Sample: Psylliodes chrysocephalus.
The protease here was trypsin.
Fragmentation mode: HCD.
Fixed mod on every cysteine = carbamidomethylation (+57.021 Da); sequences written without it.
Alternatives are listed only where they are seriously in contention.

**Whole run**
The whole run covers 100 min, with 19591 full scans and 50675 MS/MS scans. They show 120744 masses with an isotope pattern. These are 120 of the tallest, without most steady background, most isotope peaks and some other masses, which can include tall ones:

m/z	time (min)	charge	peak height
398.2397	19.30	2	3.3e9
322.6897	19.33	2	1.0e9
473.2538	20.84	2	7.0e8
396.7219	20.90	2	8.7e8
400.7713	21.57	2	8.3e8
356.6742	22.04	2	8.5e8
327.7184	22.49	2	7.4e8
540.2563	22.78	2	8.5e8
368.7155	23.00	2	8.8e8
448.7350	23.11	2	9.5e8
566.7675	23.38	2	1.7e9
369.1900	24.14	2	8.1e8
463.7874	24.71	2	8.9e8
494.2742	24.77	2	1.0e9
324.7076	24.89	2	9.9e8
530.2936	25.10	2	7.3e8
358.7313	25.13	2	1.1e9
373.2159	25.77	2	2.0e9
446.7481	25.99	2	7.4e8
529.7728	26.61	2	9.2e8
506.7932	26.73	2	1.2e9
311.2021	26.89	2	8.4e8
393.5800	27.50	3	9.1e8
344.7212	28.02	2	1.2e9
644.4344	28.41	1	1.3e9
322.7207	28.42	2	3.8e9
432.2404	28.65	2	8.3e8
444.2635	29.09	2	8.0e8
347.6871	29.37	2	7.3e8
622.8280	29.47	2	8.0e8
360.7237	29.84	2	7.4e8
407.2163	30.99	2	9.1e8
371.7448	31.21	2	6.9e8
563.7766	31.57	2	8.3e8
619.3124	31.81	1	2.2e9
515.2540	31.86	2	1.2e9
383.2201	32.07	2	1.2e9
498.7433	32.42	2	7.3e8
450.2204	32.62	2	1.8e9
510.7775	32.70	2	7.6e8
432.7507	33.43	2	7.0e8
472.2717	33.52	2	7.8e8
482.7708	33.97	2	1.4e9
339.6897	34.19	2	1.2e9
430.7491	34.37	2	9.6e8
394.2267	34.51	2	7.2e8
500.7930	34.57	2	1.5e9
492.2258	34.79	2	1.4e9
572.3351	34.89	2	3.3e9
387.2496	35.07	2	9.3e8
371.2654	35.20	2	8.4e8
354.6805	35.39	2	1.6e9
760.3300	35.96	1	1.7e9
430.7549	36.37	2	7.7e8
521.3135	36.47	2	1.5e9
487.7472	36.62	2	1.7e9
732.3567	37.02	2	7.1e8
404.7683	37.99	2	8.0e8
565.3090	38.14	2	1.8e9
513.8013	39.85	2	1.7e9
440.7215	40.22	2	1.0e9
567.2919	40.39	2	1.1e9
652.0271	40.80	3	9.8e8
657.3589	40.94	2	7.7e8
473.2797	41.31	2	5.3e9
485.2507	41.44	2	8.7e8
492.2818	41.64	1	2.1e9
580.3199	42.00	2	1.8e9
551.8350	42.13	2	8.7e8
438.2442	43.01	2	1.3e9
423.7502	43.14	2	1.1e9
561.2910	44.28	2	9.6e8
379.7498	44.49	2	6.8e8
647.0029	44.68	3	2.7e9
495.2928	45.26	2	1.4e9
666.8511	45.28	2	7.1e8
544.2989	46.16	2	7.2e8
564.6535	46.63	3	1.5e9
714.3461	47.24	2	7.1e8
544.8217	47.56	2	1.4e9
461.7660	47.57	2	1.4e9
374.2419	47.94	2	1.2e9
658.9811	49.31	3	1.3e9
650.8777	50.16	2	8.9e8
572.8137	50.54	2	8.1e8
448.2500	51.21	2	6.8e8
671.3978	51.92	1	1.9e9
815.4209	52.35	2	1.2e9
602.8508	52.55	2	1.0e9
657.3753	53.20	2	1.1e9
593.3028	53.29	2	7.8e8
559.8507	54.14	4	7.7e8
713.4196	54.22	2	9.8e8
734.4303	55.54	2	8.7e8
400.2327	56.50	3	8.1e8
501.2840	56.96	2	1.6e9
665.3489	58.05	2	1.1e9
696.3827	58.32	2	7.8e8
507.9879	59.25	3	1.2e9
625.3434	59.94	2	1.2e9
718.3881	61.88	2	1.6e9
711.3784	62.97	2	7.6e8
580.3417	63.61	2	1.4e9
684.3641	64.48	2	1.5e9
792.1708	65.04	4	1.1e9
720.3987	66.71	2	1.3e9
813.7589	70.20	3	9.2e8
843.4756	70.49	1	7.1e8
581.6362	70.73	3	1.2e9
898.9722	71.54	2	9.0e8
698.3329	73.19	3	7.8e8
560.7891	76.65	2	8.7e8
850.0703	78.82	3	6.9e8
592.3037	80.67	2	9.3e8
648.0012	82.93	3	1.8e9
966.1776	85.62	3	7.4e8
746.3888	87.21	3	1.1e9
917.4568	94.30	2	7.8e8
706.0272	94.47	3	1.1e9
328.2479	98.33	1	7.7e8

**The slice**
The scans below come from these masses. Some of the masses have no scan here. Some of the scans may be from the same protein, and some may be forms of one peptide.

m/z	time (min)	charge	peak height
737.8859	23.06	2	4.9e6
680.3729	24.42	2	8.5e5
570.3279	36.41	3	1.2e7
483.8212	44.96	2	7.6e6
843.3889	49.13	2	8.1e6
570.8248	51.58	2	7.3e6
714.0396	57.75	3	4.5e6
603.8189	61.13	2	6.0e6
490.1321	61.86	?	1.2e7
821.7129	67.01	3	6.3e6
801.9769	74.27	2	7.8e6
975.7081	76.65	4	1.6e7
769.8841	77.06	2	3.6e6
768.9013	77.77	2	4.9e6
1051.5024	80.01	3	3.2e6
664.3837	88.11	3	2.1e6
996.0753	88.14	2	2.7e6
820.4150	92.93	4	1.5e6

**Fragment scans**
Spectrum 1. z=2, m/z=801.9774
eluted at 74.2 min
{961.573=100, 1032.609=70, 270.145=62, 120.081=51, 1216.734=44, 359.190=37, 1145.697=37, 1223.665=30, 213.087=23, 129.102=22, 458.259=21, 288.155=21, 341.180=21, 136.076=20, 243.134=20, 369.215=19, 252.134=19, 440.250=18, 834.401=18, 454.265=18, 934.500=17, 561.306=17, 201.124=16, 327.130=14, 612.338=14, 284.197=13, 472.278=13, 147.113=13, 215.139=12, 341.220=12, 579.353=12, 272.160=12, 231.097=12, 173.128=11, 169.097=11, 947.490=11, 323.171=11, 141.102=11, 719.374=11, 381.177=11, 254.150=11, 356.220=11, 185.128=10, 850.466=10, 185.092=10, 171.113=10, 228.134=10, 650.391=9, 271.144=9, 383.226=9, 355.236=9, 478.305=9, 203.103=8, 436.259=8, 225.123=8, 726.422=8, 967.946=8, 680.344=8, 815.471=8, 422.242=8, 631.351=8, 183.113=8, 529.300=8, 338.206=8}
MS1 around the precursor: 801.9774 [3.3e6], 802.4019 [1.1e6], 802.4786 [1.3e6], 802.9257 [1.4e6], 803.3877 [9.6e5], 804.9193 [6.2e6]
Peak assignments: 147.113 is y1 +K; 478.305 is y4 +FLA; 579.353 is y5 +T; 650.391 is y6 +A; 961.573 is y9 +PTL; 1032.609 is y10 +A; 1145.697 is y11 +I; 1216.734 is y12 +A; 201.124 is b2 +IS; 288.155 is b3 +S; 458.259 is b5 +VA; 129.102 is y1-H2O; 472.278 is y9-H2O 2+; 183.113 is b2-H2O; 270.145 is b3-H2O; 369.215 is b4-H2O; 440.250 is b5-H2O; 173.128 is a2; 141.102 is int. AP-CO; 169.097 is int. AP; 171.113 is int. VA; 185.128 is int. AI; 215.139 is int. TL; 284.197 is int. VAI; 355.236 is int. VAIA; 120.081 is imm F
Leading candidate: ISSVAIAPTLATFLAK
Match probability: 75%
Not ruled out: none found

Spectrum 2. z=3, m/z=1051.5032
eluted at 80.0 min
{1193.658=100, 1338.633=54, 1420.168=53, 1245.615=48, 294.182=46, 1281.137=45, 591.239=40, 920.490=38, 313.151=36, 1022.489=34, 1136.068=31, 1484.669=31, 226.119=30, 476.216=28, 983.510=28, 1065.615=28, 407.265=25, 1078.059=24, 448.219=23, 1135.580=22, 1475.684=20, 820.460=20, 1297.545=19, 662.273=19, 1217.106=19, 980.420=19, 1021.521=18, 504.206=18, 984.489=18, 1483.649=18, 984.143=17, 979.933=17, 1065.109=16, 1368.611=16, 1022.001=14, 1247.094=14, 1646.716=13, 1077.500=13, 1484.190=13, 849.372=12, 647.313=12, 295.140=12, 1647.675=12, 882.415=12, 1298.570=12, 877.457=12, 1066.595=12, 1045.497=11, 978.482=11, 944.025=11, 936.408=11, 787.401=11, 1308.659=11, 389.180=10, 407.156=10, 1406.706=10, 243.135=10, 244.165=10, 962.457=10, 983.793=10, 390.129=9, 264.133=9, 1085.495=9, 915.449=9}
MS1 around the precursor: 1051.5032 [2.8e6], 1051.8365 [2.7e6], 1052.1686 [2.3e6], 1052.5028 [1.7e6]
Peak assignments: 294.182 is y2 +FK; 407.265 is y3 +I; 820.460 is y7; 983.510 is y8 +Y; 1193.658 is y10 +PI; 1308.659 is y11 +D; 920.490 is y15 2+; 1021.521 is y17 2+ +SD; 1078.059 is y18 2+ +I; 1135.580 is y19 2+ +D; 1217.106 is y20 2+ +Y; 1245.615 is y21 2+ +G; 1281.137 is y22 2+ +A; 1338.633 is y23 2+ +D; 1420.168 is y24 2+ +Y; 1484.190 is y25 2+ +Q; 313.151 is b3 +SPQ; 476.216 is b4 +Y; 591.239 is b5 +D; 662.273 is b6 +A; 979.933 is b17 2+; 1475.684 is y25-NH3 2+; 295.140 is b3-H2O; 448.219 is a4; 1045.497 is prec-NH3 3+; 226.119 is int. PQ; 243.135 is int. LE; 389.180 is int. PQY; 407.156 is int. QYD; 504.206 is int. PQYD
Leading candidate: SPQYDAGYDISDFRDIDPIYGNLEIFK selected as M+1
Match probability: 99%
Not ruled out: none found

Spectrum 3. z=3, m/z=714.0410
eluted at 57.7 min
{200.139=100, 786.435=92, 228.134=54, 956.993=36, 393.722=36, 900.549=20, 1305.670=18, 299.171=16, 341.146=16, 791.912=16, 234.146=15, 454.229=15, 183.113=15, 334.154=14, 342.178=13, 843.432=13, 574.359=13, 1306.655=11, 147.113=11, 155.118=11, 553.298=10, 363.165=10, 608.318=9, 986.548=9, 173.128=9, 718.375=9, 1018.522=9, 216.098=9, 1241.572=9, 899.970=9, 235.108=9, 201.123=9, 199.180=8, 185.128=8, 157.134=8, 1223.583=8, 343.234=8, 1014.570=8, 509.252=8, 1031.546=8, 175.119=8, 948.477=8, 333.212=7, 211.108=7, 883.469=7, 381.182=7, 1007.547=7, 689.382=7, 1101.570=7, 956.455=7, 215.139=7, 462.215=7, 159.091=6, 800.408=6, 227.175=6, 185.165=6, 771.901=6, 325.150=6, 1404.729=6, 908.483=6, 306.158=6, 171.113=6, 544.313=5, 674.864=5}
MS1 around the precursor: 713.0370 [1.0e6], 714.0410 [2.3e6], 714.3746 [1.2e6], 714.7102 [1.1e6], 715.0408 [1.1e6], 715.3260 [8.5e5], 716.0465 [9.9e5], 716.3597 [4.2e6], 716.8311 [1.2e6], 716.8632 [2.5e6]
Peak assignments: 147.113 is y1 +K; 234.146 is y2 +S; 333.212 is y3 +V; 574.359 is y5 +QL; 689.382 is y6 +D; 786.435 is y7 +P; 393.722 is y7 2+; 986.548 is y9 +SL; 1101.570 is y10 +D; 1305.670 is y12 +GF; 1404.729 is y13 +V; 843.432 is y16 2+ +SGH; 899.970 is y17 2+ +L; 956.993 is y18 2+ +N; 228.134 is b2 +NL; 342.178 is b3 +N; 215.139 is y4-NH3 2+; 948.477 is y18-NH3 2+; 211.108 is b2-NH3; 325.150 is b3-NH3; 1223.583 is b12-H2O; 200.139 is a2; 173.128 is int. LS-CO; 183.113 is int. LS-H2O; 201.123 is int. LS; 341.146 is int. PDQ; 454.229 is int. LPDQ; 553.298 is int. PDQLV
Leading candidate: NLNLSGHVGFDSLPDQLVSK
Match probability: 99%
Not ruled out: none found

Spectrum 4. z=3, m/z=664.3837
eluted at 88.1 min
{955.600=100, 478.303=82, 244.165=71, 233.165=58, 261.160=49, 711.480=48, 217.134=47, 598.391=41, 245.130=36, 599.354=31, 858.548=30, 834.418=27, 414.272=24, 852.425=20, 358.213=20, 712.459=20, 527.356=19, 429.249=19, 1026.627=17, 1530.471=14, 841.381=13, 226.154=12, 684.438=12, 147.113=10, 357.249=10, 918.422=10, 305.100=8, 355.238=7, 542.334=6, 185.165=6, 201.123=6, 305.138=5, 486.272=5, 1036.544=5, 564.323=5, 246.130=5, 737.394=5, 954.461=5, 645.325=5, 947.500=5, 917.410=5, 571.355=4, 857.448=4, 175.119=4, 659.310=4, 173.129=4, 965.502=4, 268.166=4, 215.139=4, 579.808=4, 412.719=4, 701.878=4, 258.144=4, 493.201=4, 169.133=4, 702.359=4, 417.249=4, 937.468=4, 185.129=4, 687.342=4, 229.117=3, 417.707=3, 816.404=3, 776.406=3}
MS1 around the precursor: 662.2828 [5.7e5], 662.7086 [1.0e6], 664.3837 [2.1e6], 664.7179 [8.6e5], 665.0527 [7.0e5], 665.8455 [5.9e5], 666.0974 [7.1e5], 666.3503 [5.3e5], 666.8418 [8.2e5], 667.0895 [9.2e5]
Peak assignments: 147.113 is y1 +K; 244.165 is y2 +P; 357.249 is y3 +L; 414.272 is y4 +G; 527.356 is y5 +L; 598.391 is y6 +A; 711.480 is y7 +L; 858.548 is y8 +F; 955.600 is y9 +P; 478.303 is y9 2+; 1026.627 is y10 +A; 261.160 is b2 +FL; 417.249 is b4 +VG; 564.323 is b5 +F; 852.425 is b9; 965.502 is b10 +L; 1036.544 is b11 +A; 226.154 is y2-H2O; 834.418 is b9-H2O; 947.500 is b10-H2O; 233.165 is a2; 173.129 is int. SL-CO; 185.129 is int. LA; 201.123 is int. SL; 217.134 is int. PF-CO; 245.130 is int. PF; 258.144 is int. GSL; 268.166 is int. GLP; 358.213 is int. PFL; 429.249 is int. LAPF; 542.334 is int. PFLAL; 599.354 is int. PFLALG
Leading candidate: FLVGFSGGSLAPFLALGLPK
Match probability: 75%
Not ruled out: none found

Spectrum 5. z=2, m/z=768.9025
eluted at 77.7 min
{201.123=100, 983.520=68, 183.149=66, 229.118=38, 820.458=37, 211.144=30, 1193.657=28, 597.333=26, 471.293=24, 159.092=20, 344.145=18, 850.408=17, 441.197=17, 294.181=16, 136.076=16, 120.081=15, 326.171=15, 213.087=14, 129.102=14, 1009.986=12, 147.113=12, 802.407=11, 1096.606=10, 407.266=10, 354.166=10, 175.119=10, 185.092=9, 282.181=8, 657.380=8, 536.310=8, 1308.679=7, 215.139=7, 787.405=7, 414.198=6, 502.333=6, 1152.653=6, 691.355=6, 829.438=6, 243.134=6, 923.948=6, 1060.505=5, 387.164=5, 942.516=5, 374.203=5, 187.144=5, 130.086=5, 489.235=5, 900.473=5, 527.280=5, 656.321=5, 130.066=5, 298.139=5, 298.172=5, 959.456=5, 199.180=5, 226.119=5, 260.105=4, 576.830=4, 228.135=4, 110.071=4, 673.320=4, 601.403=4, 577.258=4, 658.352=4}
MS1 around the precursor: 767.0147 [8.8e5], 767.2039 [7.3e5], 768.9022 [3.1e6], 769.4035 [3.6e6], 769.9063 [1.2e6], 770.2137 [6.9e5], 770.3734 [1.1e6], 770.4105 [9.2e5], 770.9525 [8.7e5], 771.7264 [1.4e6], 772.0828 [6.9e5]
Peak assignments: 147.113 is y1 +K; 294.181 is y2 +F; 407.266 is y3 +I; 536.310 is y4 +E; 820.458 is y7 +GNL; 983.520 is y8 +Y; 1096.606 is y9 +I; 1193.657 is y10 +P; 597.333 is y10 2+; 1308.679 is y11 +D; 229.118 is b2 +DI; 344.145 is b3 +D; 441.197 is b4 +P; 129.102 is y1-H2O; 130.086 is y1-NH3; 201.123 is a2; 183.149 is int. PI-CO; 185.092 is int. DP-CO; 211.144 is int. PI; 213.087 is int. DP; 215.139 is int. LE-CO; 228.135 is int. NL; 243.134 is int. LE; 326.171 is int. IDP; 414.198 is int. GNLE; 489.235 is int. DPIY; 658.352 is int. PIYGNL; 120.081 is imm F; 136.076 is imm Y
Leading candidate: DIDPIYGNLEIFK
Match probability: 99%
Not ruled out: none found

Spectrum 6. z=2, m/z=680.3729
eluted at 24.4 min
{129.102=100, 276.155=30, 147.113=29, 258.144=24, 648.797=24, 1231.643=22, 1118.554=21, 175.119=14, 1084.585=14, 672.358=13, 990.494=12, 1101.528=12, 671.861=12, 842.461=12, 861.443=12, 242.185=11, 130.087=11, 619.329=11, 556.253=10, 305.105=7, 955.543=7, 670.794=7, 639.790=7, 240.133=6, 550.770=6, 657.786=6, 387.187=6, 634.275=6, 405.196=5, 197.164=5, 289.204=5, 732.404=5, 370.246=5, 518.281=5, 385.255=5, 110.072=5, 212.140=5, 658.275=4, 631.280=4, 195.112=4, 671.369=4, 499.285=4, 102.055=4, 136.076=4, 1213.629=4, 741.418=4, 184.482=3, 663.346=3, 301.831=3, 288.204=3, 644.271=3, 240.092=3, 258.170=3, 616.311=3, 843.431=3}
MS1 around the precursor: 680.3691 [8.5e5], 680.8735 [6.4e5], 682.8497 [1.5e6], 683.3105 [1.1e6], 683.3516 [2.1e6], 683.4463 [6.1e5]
Peak assignments: 147.113 is y1 +K; 276.155 is y2 +E; 405.196 is y3 +E; 518.281 is y4 +L; 619.329 is y5 +T; 732.404 is y6 +L; 861.443 is y7 +E; 990.494 is y8 +E; 1118.554 is y9 +Q; 1231.643 is y10 +L; 242.185 is b2 +KL; 370.246 is b3 +Q; 499.285 is b4 +E; 741.418 is b6 +EL; 842.461 is b7 +T; 955.543 is b8 +L; 1084.585 is b9 +E; 1213.629 is b10 +E; 129.102 is y1-H2O; 130.087 is y1-NH3; 258.144 is y2-H2O; 387.187 is y3-H2O; 1101.528 is y9-NH3; 550.770 is y9-H2O 2+; 671.369 is prec-H2O 2+; 671.861 is prec-NH3 2+; 102.055 is imm E; 672.358 is prec-NH3 2+ iso1
Leading candidate: KLQEELTLEEK
Match probability: 99%
Not ruled out: none found

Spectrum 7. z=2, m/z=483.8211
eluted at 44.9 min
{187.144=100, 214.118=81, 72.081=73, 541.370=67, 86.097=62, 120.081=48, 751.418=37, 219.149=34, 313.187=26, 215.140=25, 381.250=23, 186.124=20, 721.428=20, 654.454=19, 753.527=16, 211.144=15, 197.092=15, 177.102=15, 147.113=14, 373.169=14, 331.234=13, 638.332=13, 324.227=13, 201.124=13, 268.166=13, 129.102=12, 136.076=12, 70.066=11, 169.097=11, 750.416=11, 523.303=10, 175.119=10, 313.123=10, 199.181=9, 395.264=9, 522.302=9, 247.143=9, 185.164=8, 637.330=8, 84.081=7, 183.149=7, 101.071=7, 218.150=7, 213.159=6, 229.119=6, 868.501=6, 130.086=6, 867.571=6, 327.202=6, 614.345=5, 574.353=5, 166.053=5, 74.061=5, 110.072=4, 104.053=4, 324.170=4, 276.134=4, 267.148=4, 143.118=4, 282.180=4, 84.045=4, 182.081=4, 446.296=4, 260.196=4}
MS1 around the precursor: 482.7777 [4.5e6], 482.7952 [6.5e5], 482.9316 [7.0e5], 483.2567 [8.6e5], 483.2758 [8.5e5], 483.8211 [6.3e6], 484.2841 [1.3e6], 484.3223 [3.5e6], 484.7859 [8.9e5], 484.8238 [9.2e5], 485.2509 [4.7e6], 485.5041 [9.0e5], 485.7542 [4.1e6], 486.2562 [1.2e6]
Peak assignments: 147.113 is y1 +K; 218.150 is y2 +A; 331.234 is y3 +I; 541.370 is y5 +PI; 654.454 is y6 +I; 753.527 is y7 +V; 867.571 is y8 +N; 214.118 is b2 +VN; 313.187 is b3 +V; 129.102 is y1-H2O; 130.086 is y1-NH3; 201.124 is y2-NH3; 197.092 is b2-NH3; 186.124 is a2; 183.149 is int. IP-CO; 185.164 is int. VI-CO; 211.144 is int. IP; 213.159 is int. VI; 324.227 is int. IPI; 327.202 is int. NVI; 395.264 is int. PIIA; 70.066 is imm P; 72.081 is imm V; 84.081 is imm K-NH3; 86.097 is imm L/I
Leading candidate: VNVIPIIAK
Match probability: 99%
Not ruled out: none found

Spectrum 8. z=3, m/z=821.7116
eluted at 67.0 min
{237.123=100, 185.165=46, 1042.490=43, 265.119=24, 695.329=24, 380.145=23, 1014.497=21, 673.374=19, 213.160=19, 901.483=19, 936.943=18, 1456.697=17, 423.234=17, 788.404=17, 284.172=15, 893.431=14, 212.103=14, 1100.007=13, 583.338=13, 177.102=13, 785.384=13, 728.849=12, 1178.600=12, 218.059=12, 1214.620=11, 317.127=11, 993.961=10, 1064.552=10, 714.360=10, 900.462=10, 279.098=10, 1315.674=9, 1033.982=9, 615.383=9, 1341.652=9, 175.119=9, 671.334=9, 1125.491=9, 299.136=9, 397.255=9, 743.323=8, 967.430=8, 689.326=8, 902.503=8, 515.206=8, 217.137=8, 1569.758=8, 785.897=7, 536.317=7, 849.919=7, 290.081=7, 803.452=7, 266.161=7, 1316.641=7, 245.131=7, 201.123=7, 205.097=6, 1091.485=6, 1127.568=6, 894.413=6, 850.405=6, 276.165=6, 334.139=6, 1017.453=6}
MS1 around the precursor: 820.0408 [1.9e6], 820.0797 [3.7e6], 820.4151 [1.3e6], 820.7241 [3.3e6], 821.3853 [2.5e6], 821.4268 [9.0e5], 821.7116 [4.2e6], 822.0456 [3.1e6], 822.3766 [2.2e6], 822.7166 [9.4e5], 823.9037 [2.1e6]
Peak assignments: 175.119 is y1 +R; 276.165 is y2 +T; 423.234 is y3 +F; 536.317 is y4 +I; 673.374 is y5 +H; 788.404 is y6 +D; 901.483 is y7 +L; 1064.552 is y8 +Y; 1178.600 is y9 +N; 1341.652 is y10 +Y; 671.334 is y10 2+; 1456.697 is y11 +D; 728.849 is y11 2+; 1569.758 is y12 +I; 785.384 is y12 2+; 849.919 is y13 2+ +E; 893.431 is y14 2+ +S; 936.943 is y15 2+ +S; 993.961 is y16 2+ +N; 1042.490 is y17 2+ +P; 695.329 is y17 3+; 1100.007 is y18 2+ +D; 265.119 is b2 +TY; 380.145 is b3 +D; 1033.982 is y17-NH3 2+; 1091.485 is y18-NH3 2+; 237.123 is a2; 212.103 is int. PN; 279.098 is int. YD; 299.136 is int. PNS; 515.206 is int. PNSSE
Leading candidate: TYDPNSSEIDYNYLDHIFTR
Match probability: 99%
Not ruled out: none found

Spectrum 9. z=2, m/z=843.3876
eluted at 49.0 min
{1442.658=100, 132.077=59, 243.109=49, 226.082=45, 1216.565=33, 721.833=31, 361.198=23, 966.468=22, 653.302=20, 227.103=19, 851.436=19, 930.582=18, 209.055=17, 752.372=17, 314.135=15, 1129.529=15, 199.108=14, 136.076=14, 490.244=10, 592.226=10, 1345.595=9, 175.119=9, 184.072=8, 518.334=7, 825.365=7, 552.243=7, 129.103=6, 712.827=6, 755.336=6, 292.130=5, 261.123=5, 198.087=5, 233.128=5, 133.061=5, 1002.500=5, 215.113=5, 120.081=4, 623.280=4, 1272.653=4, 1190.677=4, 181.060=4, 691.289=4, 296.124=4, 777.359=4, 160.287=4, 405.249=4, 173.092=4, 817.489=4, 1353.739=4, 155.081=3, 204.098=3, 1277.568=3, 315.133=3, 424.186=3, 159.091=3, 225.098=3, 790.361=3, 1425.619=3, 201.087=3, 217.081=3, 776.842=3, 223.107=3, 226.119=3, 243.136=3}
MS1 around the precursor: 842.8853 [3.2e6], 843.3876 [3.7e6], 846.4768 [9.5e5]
Peak assignments: 175.119 is y1 +R; 361.198 is y2 +W; 490.244 is y3 +E; 653.302 is y4 +Y; 752.372 is y5 +V; 851.436 is y6 +V; 966.468 is y7 +D; 1129.529 is y8 +Y; 1216.565 is y9 +S; 1345.595 is y10 +E; 1442.658 is y11 +P; 721.833 is y11 2+; 243.109 is b2 +NQ; 1425.619 is y11-NH3; 712.827 is y11-H2O 2+; 225.098 is b2-H2O; 226.082 is b2-NH3; 215.113 is a2; 199.108 is int. PE-CO; 217.081 is int. ES; 226.119 is int. QP; 227.103 is int. PE; 296.124 is int. PES-H2O; 314.135 is int. PES; 592.226 is int. PESYD; 691.289 is int. PESYDV; 136.076 is imm Y; 159.091 is imm W
Leading candidate: NQPESYDVVYEWR selected as M+1
Match probability: 99%
Not ruled out: none found

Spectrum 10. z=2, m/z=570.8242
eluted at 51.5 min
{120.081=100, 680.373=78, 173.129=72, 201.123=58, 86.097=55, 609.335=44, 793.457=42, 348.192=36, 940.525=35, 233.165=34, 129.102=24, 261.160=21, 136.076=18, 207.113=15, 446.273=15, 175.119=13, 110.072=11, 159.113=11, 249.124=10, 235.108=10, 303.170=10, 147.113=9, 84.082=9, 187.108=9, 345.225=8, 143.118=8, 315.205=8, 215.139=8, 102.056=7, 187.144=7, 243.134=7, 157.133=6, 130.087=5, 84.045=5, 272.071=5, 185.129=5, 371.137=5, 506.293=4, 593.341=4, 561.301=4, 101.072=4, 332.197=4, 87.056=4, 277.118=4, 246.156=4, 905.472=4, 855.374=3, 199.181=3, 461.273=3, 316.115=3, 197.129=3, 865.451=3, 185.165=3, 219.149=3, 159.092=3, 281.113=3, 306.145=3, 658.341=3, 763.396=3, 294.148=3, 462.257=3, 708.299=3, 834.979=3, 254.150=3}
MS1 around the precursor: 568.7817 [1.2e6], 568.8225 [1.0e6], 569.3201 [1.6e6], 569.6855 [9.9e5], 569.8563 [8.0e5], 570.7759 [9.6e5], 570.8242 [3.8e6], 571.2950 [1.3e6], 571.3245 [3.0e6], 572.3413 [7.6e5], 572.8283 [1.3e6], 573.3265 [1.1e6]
Peak assignments: 175.119 is y1 +R; 246.156 is y2 +A; 345.225 is y3 +V; 446.273 is y4 +T; 609.335 is y5 +Y; 680.373 is y6 +A; 793.457 is y7 +L; 940.525 is y8 +F; 201.123 is b2 +SL; 348.192 is b3 +F; 461.273 is b4 +L; 462.257 is y8-NH3 2+; 173.129 is a2; 157.133 is int. LA-CO; 185.129 is int. LA; 207.113 is int. AY-CO; 233.165 is int. LF-CO; 235.108 is int. AY; 261.160 is int. LF; 332.197 is int. FLA; 86.097 is imm L/I; 120.081 is imm F; 136.076 is imm Y
Leading candidate: SLFLAYTVAR
Match probability: 99%
Not ruled out: none found

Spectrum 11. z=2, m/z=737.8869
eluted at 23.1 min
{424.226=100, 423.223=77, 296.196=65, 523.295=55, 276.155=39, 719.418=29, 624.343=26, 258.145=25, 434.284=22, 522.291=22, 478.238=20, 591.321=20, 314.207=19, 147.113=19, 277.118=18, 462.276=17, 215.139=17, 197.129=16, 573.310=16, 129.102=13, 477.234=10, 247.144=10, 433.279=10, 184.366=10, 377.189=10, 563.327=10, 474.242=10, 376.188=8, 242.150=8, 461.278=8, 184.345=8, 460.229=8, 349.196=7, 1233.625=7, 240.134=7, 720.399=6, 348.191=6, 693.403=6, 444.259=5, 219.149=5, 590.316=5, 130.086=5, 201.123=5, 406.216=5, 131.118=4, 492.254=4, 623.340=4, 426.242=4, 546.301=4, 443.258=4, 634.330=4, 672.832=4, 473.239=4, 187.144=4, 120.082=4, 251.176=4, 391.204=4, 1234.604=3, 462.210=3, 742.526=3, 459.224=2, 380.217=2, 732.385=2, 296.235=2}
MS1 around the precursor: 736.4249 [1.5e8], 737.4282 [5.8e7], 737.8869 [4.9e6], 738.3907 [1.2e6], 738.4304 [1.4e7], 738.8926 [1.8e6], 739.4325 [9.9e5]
Peak assignments: 147.113 is y1 +K; 1233.625 is y10; 242.150 is b2 +LQ; 129.102 is y1-H2O; 130.086 is y1-NH3; 423.223 is y7-NH3 2+; 672.832 is y11-NH3 2+
Leading candidate: LQEELTLEEKDK
Match probability: 40%
Not ruled out: none found

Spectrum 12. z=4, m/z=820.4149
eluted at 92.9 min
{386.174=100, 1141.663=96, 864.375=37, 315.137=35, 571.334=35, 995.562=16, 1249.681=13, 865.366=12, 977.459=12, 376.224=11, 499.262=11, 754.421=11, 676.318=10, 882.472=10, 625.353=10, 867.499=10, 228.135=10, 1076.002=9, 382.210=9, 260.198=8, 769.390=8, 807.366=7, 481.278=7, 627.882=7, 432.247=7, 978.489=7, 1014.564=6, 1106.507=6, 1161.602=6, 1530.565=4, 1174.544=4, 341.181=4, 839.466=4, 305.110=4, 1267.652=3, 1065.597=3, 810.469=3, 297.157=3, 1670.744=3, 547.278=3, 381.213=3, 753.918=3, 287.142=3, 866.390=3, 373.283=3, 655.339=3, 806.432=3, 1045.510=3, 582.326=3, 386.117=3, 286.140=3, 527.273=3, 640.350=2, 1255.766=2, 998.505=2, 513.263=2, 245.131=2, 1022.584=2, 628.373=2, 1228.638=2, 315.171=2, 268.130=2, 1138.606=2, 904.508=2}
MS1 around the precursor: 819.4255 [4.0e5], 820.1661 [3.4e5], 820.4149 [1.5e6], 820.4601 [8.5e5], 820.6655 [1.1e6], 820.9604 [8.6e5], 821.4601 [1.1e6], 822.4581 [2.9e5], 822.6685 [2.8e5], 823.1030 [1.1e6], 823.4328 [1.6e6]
Peak assignments: 432.247 is y4; 547.278 is y5 +D; 676.318 is y6 +E; 807.366 is y7 +M; 864.375 is y8 +G; 977.459 is y9 +I; 1106.507 is y10 +E; 1670.744 is y15; 1076.002 is y20 2+; 286.140 is b3 +VDA; 513.263 is b5 +LN; 810.469 is b8 +ILA; 867.499 is b9 +G; 1014.564 is b10 +F; 268.130 is b3-H2O; 381.213 is b4-H2O
Leading candidate: VDALNILAGFLPGVQVTYNGEEIGMEDGEVK selected as M+1
Match probability: 90%
Not ruled out: none found

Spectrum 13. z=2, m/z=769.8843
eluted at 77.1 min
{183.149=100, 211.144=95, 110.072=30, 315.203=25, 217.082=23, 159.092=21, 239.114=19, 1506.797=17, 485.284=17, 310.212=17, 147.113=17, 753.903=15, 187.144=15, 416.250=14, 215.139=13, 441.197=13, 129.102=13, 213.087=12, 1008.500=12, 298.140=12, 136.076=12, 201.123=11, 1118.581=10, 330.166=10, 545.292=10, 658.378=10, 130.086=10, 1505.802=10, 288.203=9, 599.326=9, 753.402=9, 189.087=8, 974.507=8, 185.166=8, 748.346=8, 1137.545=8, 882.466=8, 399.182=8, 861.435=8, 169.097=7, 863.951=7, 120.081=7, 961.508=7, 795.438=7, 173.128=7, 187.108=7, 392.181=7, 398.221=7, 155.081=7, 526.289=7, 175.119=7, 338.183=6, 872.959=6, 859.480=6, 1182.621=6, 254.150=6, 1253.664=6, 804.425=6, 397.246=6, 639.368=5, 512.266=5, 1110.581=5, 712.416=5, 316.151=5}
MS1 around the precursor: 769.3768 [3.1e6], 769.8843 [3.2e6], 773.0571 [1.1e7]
Peak assignments: 175.119 is y1 +R; 485.284 is y4 +PNV; 599.326 is y5 +N; 712.416 is y6 +L; 859.480 is y7 +F; 974.507 is y8 +D; 120.081 is imm F
Leading candidate: [Gln->pyro-Glu]-QQPDLDFLNPNVR
Match probability: 90%
Not ruled out: none found

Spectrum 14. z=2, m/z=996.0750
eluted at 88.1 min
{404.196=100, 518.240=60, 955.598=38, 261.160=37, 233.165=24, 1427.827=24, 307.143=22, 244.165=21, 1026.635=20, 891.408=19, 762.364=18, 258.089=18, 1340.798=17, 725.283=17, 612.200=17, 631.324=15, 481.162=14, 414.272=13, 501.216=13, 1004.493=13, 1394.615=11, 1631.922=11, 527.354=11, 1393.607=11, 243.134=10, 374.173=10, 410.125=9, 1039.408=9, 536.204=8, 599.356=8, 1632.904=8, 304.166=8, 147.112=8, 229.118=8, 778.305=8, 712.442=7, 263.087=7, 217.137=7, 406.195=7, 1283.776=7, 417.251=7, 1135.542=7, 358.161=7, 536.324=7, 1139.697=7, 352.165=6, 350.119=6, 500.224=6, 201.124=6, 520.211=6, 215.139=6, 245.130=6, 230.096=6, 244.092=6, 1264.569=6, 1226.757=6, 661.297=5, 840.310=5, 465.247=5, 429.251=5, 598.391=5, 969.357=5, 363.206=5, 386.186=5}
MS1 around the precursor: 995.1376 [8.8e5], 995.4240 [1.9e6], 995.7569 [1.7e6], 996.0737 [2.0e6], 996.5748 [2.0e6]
Peak assignments: 147.112 is y1 +K; 244.165 is y2 +P; 414.272 is y4 +GL; 527.354 is y5 +L; 598.391 is y6 +A; 955.598 is y9 +PFL; 1026.635 is y10 +A; 1226.757 is y12 +SL; 1283.776 is y13 +G; 1340.798 is y14 +G; 1427.827 is y15 +S; 1631.922 is y17 +GF; 261.160 is b2 +FL; 417.251 is b4 +VG; 233.165 is a2; 304.166 is int. VGF; 429.251 is int. LAPF; 599.356 is int. PFLALG
Leading candidate: FLVGFSGGSLAPFLALGLPK
Match probability: 75%
Not ruled out: none found

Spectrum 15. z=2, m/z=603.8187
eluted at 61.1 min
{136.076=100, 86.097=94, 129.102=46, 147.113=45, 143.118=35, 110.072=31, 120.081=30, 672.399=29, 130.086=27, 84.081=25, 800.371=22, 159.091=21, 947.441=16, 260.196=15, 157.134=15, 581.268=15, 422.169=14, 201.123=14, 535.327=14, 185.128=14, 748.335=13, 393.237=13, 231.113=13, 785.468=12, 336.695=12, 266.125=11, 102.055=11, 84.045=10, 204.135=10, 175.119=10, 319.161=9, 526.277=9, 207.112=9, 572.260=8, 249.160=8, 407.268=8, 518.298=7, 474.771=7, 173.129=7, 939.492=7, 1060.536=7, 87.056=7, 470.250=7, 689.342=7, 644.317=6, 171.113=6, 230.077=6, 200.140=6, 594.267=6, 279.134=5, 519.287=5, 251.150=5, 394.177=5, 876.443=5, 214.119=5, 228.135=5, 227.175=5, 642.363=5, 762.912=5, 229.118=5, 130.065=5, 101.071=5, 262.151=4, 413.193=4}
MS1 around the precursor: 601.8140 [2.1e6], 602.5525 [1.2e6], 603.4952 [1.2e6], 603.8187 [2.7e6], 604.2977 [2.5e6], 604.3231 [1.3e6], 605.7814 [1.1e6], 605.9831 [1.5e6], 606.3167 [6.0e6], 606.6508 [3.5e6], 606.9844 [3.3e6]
Peak assignments: 147.113 is y1 +K; 260.196 is y2 +L; 407.268 is y3 +F; 535.327 is y4 +Q; 336.695 is y5 2+ +H; 785.468 is y6 +L; 393.237 is y6 2+; 474.771 is y7 2+ +Y; 422.169 is b3 +[Gln->pyro-Glu]-QFY; 800.371 is b6 +LHQ; 947.441 is b7 +F; 1060.536 is b8 +L; 129.102 is y1-H2O; 130.086 is y1-NH3; 518.298 is y4-NH3; 84.045 is a1; 231.113 is a2; 394.177 is a3; 251.150 is int. LH; 266.125 is int. HQ; 413.193 is int. HQF; 526.277 is int. LHQF; 84.081 is imm K-NH3; 86.097 is imm L/I; 101.071 is imm Q; 110.072 is imm H; 120.081 is imm F; 136.076 is imm Y
Leading candidate: [Gln->pyro-Glu]-QFYLHQFLK
Match probability: 99%
Not ruled out: none found

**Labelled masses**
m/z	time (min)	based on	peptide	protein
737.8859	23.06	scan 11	LQEELTLEEKDK (only a guess)	Endoplasmic reticulum transmembrane protein (A0A9P0D318), if the peptide is right
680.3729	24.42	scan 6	KLQEELTLEEK	Endoplasmic reticulum transmembrane protein (A0A9P0D318)
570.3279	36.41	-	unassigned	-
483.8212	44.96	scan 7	VNVIPIIAK	Septin (A0A9P0CHW4)
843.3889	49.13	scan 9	NQPESYDVVYEWR selected as M+1	alpha-glucosidase (A0A9P0G5P4)
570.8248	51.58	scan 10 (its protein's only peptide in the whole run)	SLFLAYTVAR	Microsomal glutathione S-transferase 1 (A0A9P0CIN1) (rests on one peptide)
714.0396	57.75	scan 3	NLNLSGHVGFDSLPDQLVSK	Septin (A0A9P0CHW4)
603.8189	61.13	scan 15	[Gln->pyro-Glu]-QFYLHQFLK	alpha-glucosidase (A0A9P0G5P4)
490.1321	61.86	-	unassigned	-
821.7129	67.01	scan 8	TYDPNSSEIDYNYLDHIFTR	alpha-glucosidase (A0A9P0G5P4)
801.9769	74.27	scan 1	ISSVAIAPTLATFLAK (uncertain)	-
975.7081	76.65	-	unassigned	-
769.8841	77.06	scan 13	[Gln->pyro-Glu]-QQPDLDFLNPNVR	alpha-glucosidase (A0A9P0G5P4)
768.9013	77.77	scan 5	DIDPIYGNLEIFK	alpha-glucosidase (A0A9P0G5P4)
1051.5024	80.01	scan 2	SPQYDAGYDISDFRDIDPIYGNLEIFK selected as M+1	alpha-glucosidase (A0A9P0G5P4)
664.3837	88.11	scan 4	FLVGFSGGSLAPFLALGLPK (uncertain)	-
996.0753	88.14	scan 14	FLVGFSGGSLAPFLALGLPK (uncertain)	-
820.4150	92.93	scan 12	VDALNILAGFLPGVQVTYNGEEIGMEDGEVK selected as M+1	alpha-glucosidase (A0A9P0G5P4)

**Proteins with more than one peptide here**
- Scans 2, 5, 8, 9, 12, 13 and 15: 7 peptides of alpha-glucosidase (PSYICH_LOCUS1132, A0A9P0G5P4). These scans cover residues 78-104, 181-202, 241-273 and 372-402 of its 566 residues.
- Scans 3 and 7: 2 peptides of Septin (PSYICH_LOCUS2897, A0A9P0CHW4). These scans cover residues 17-36 and 178-186 of its 425 residues.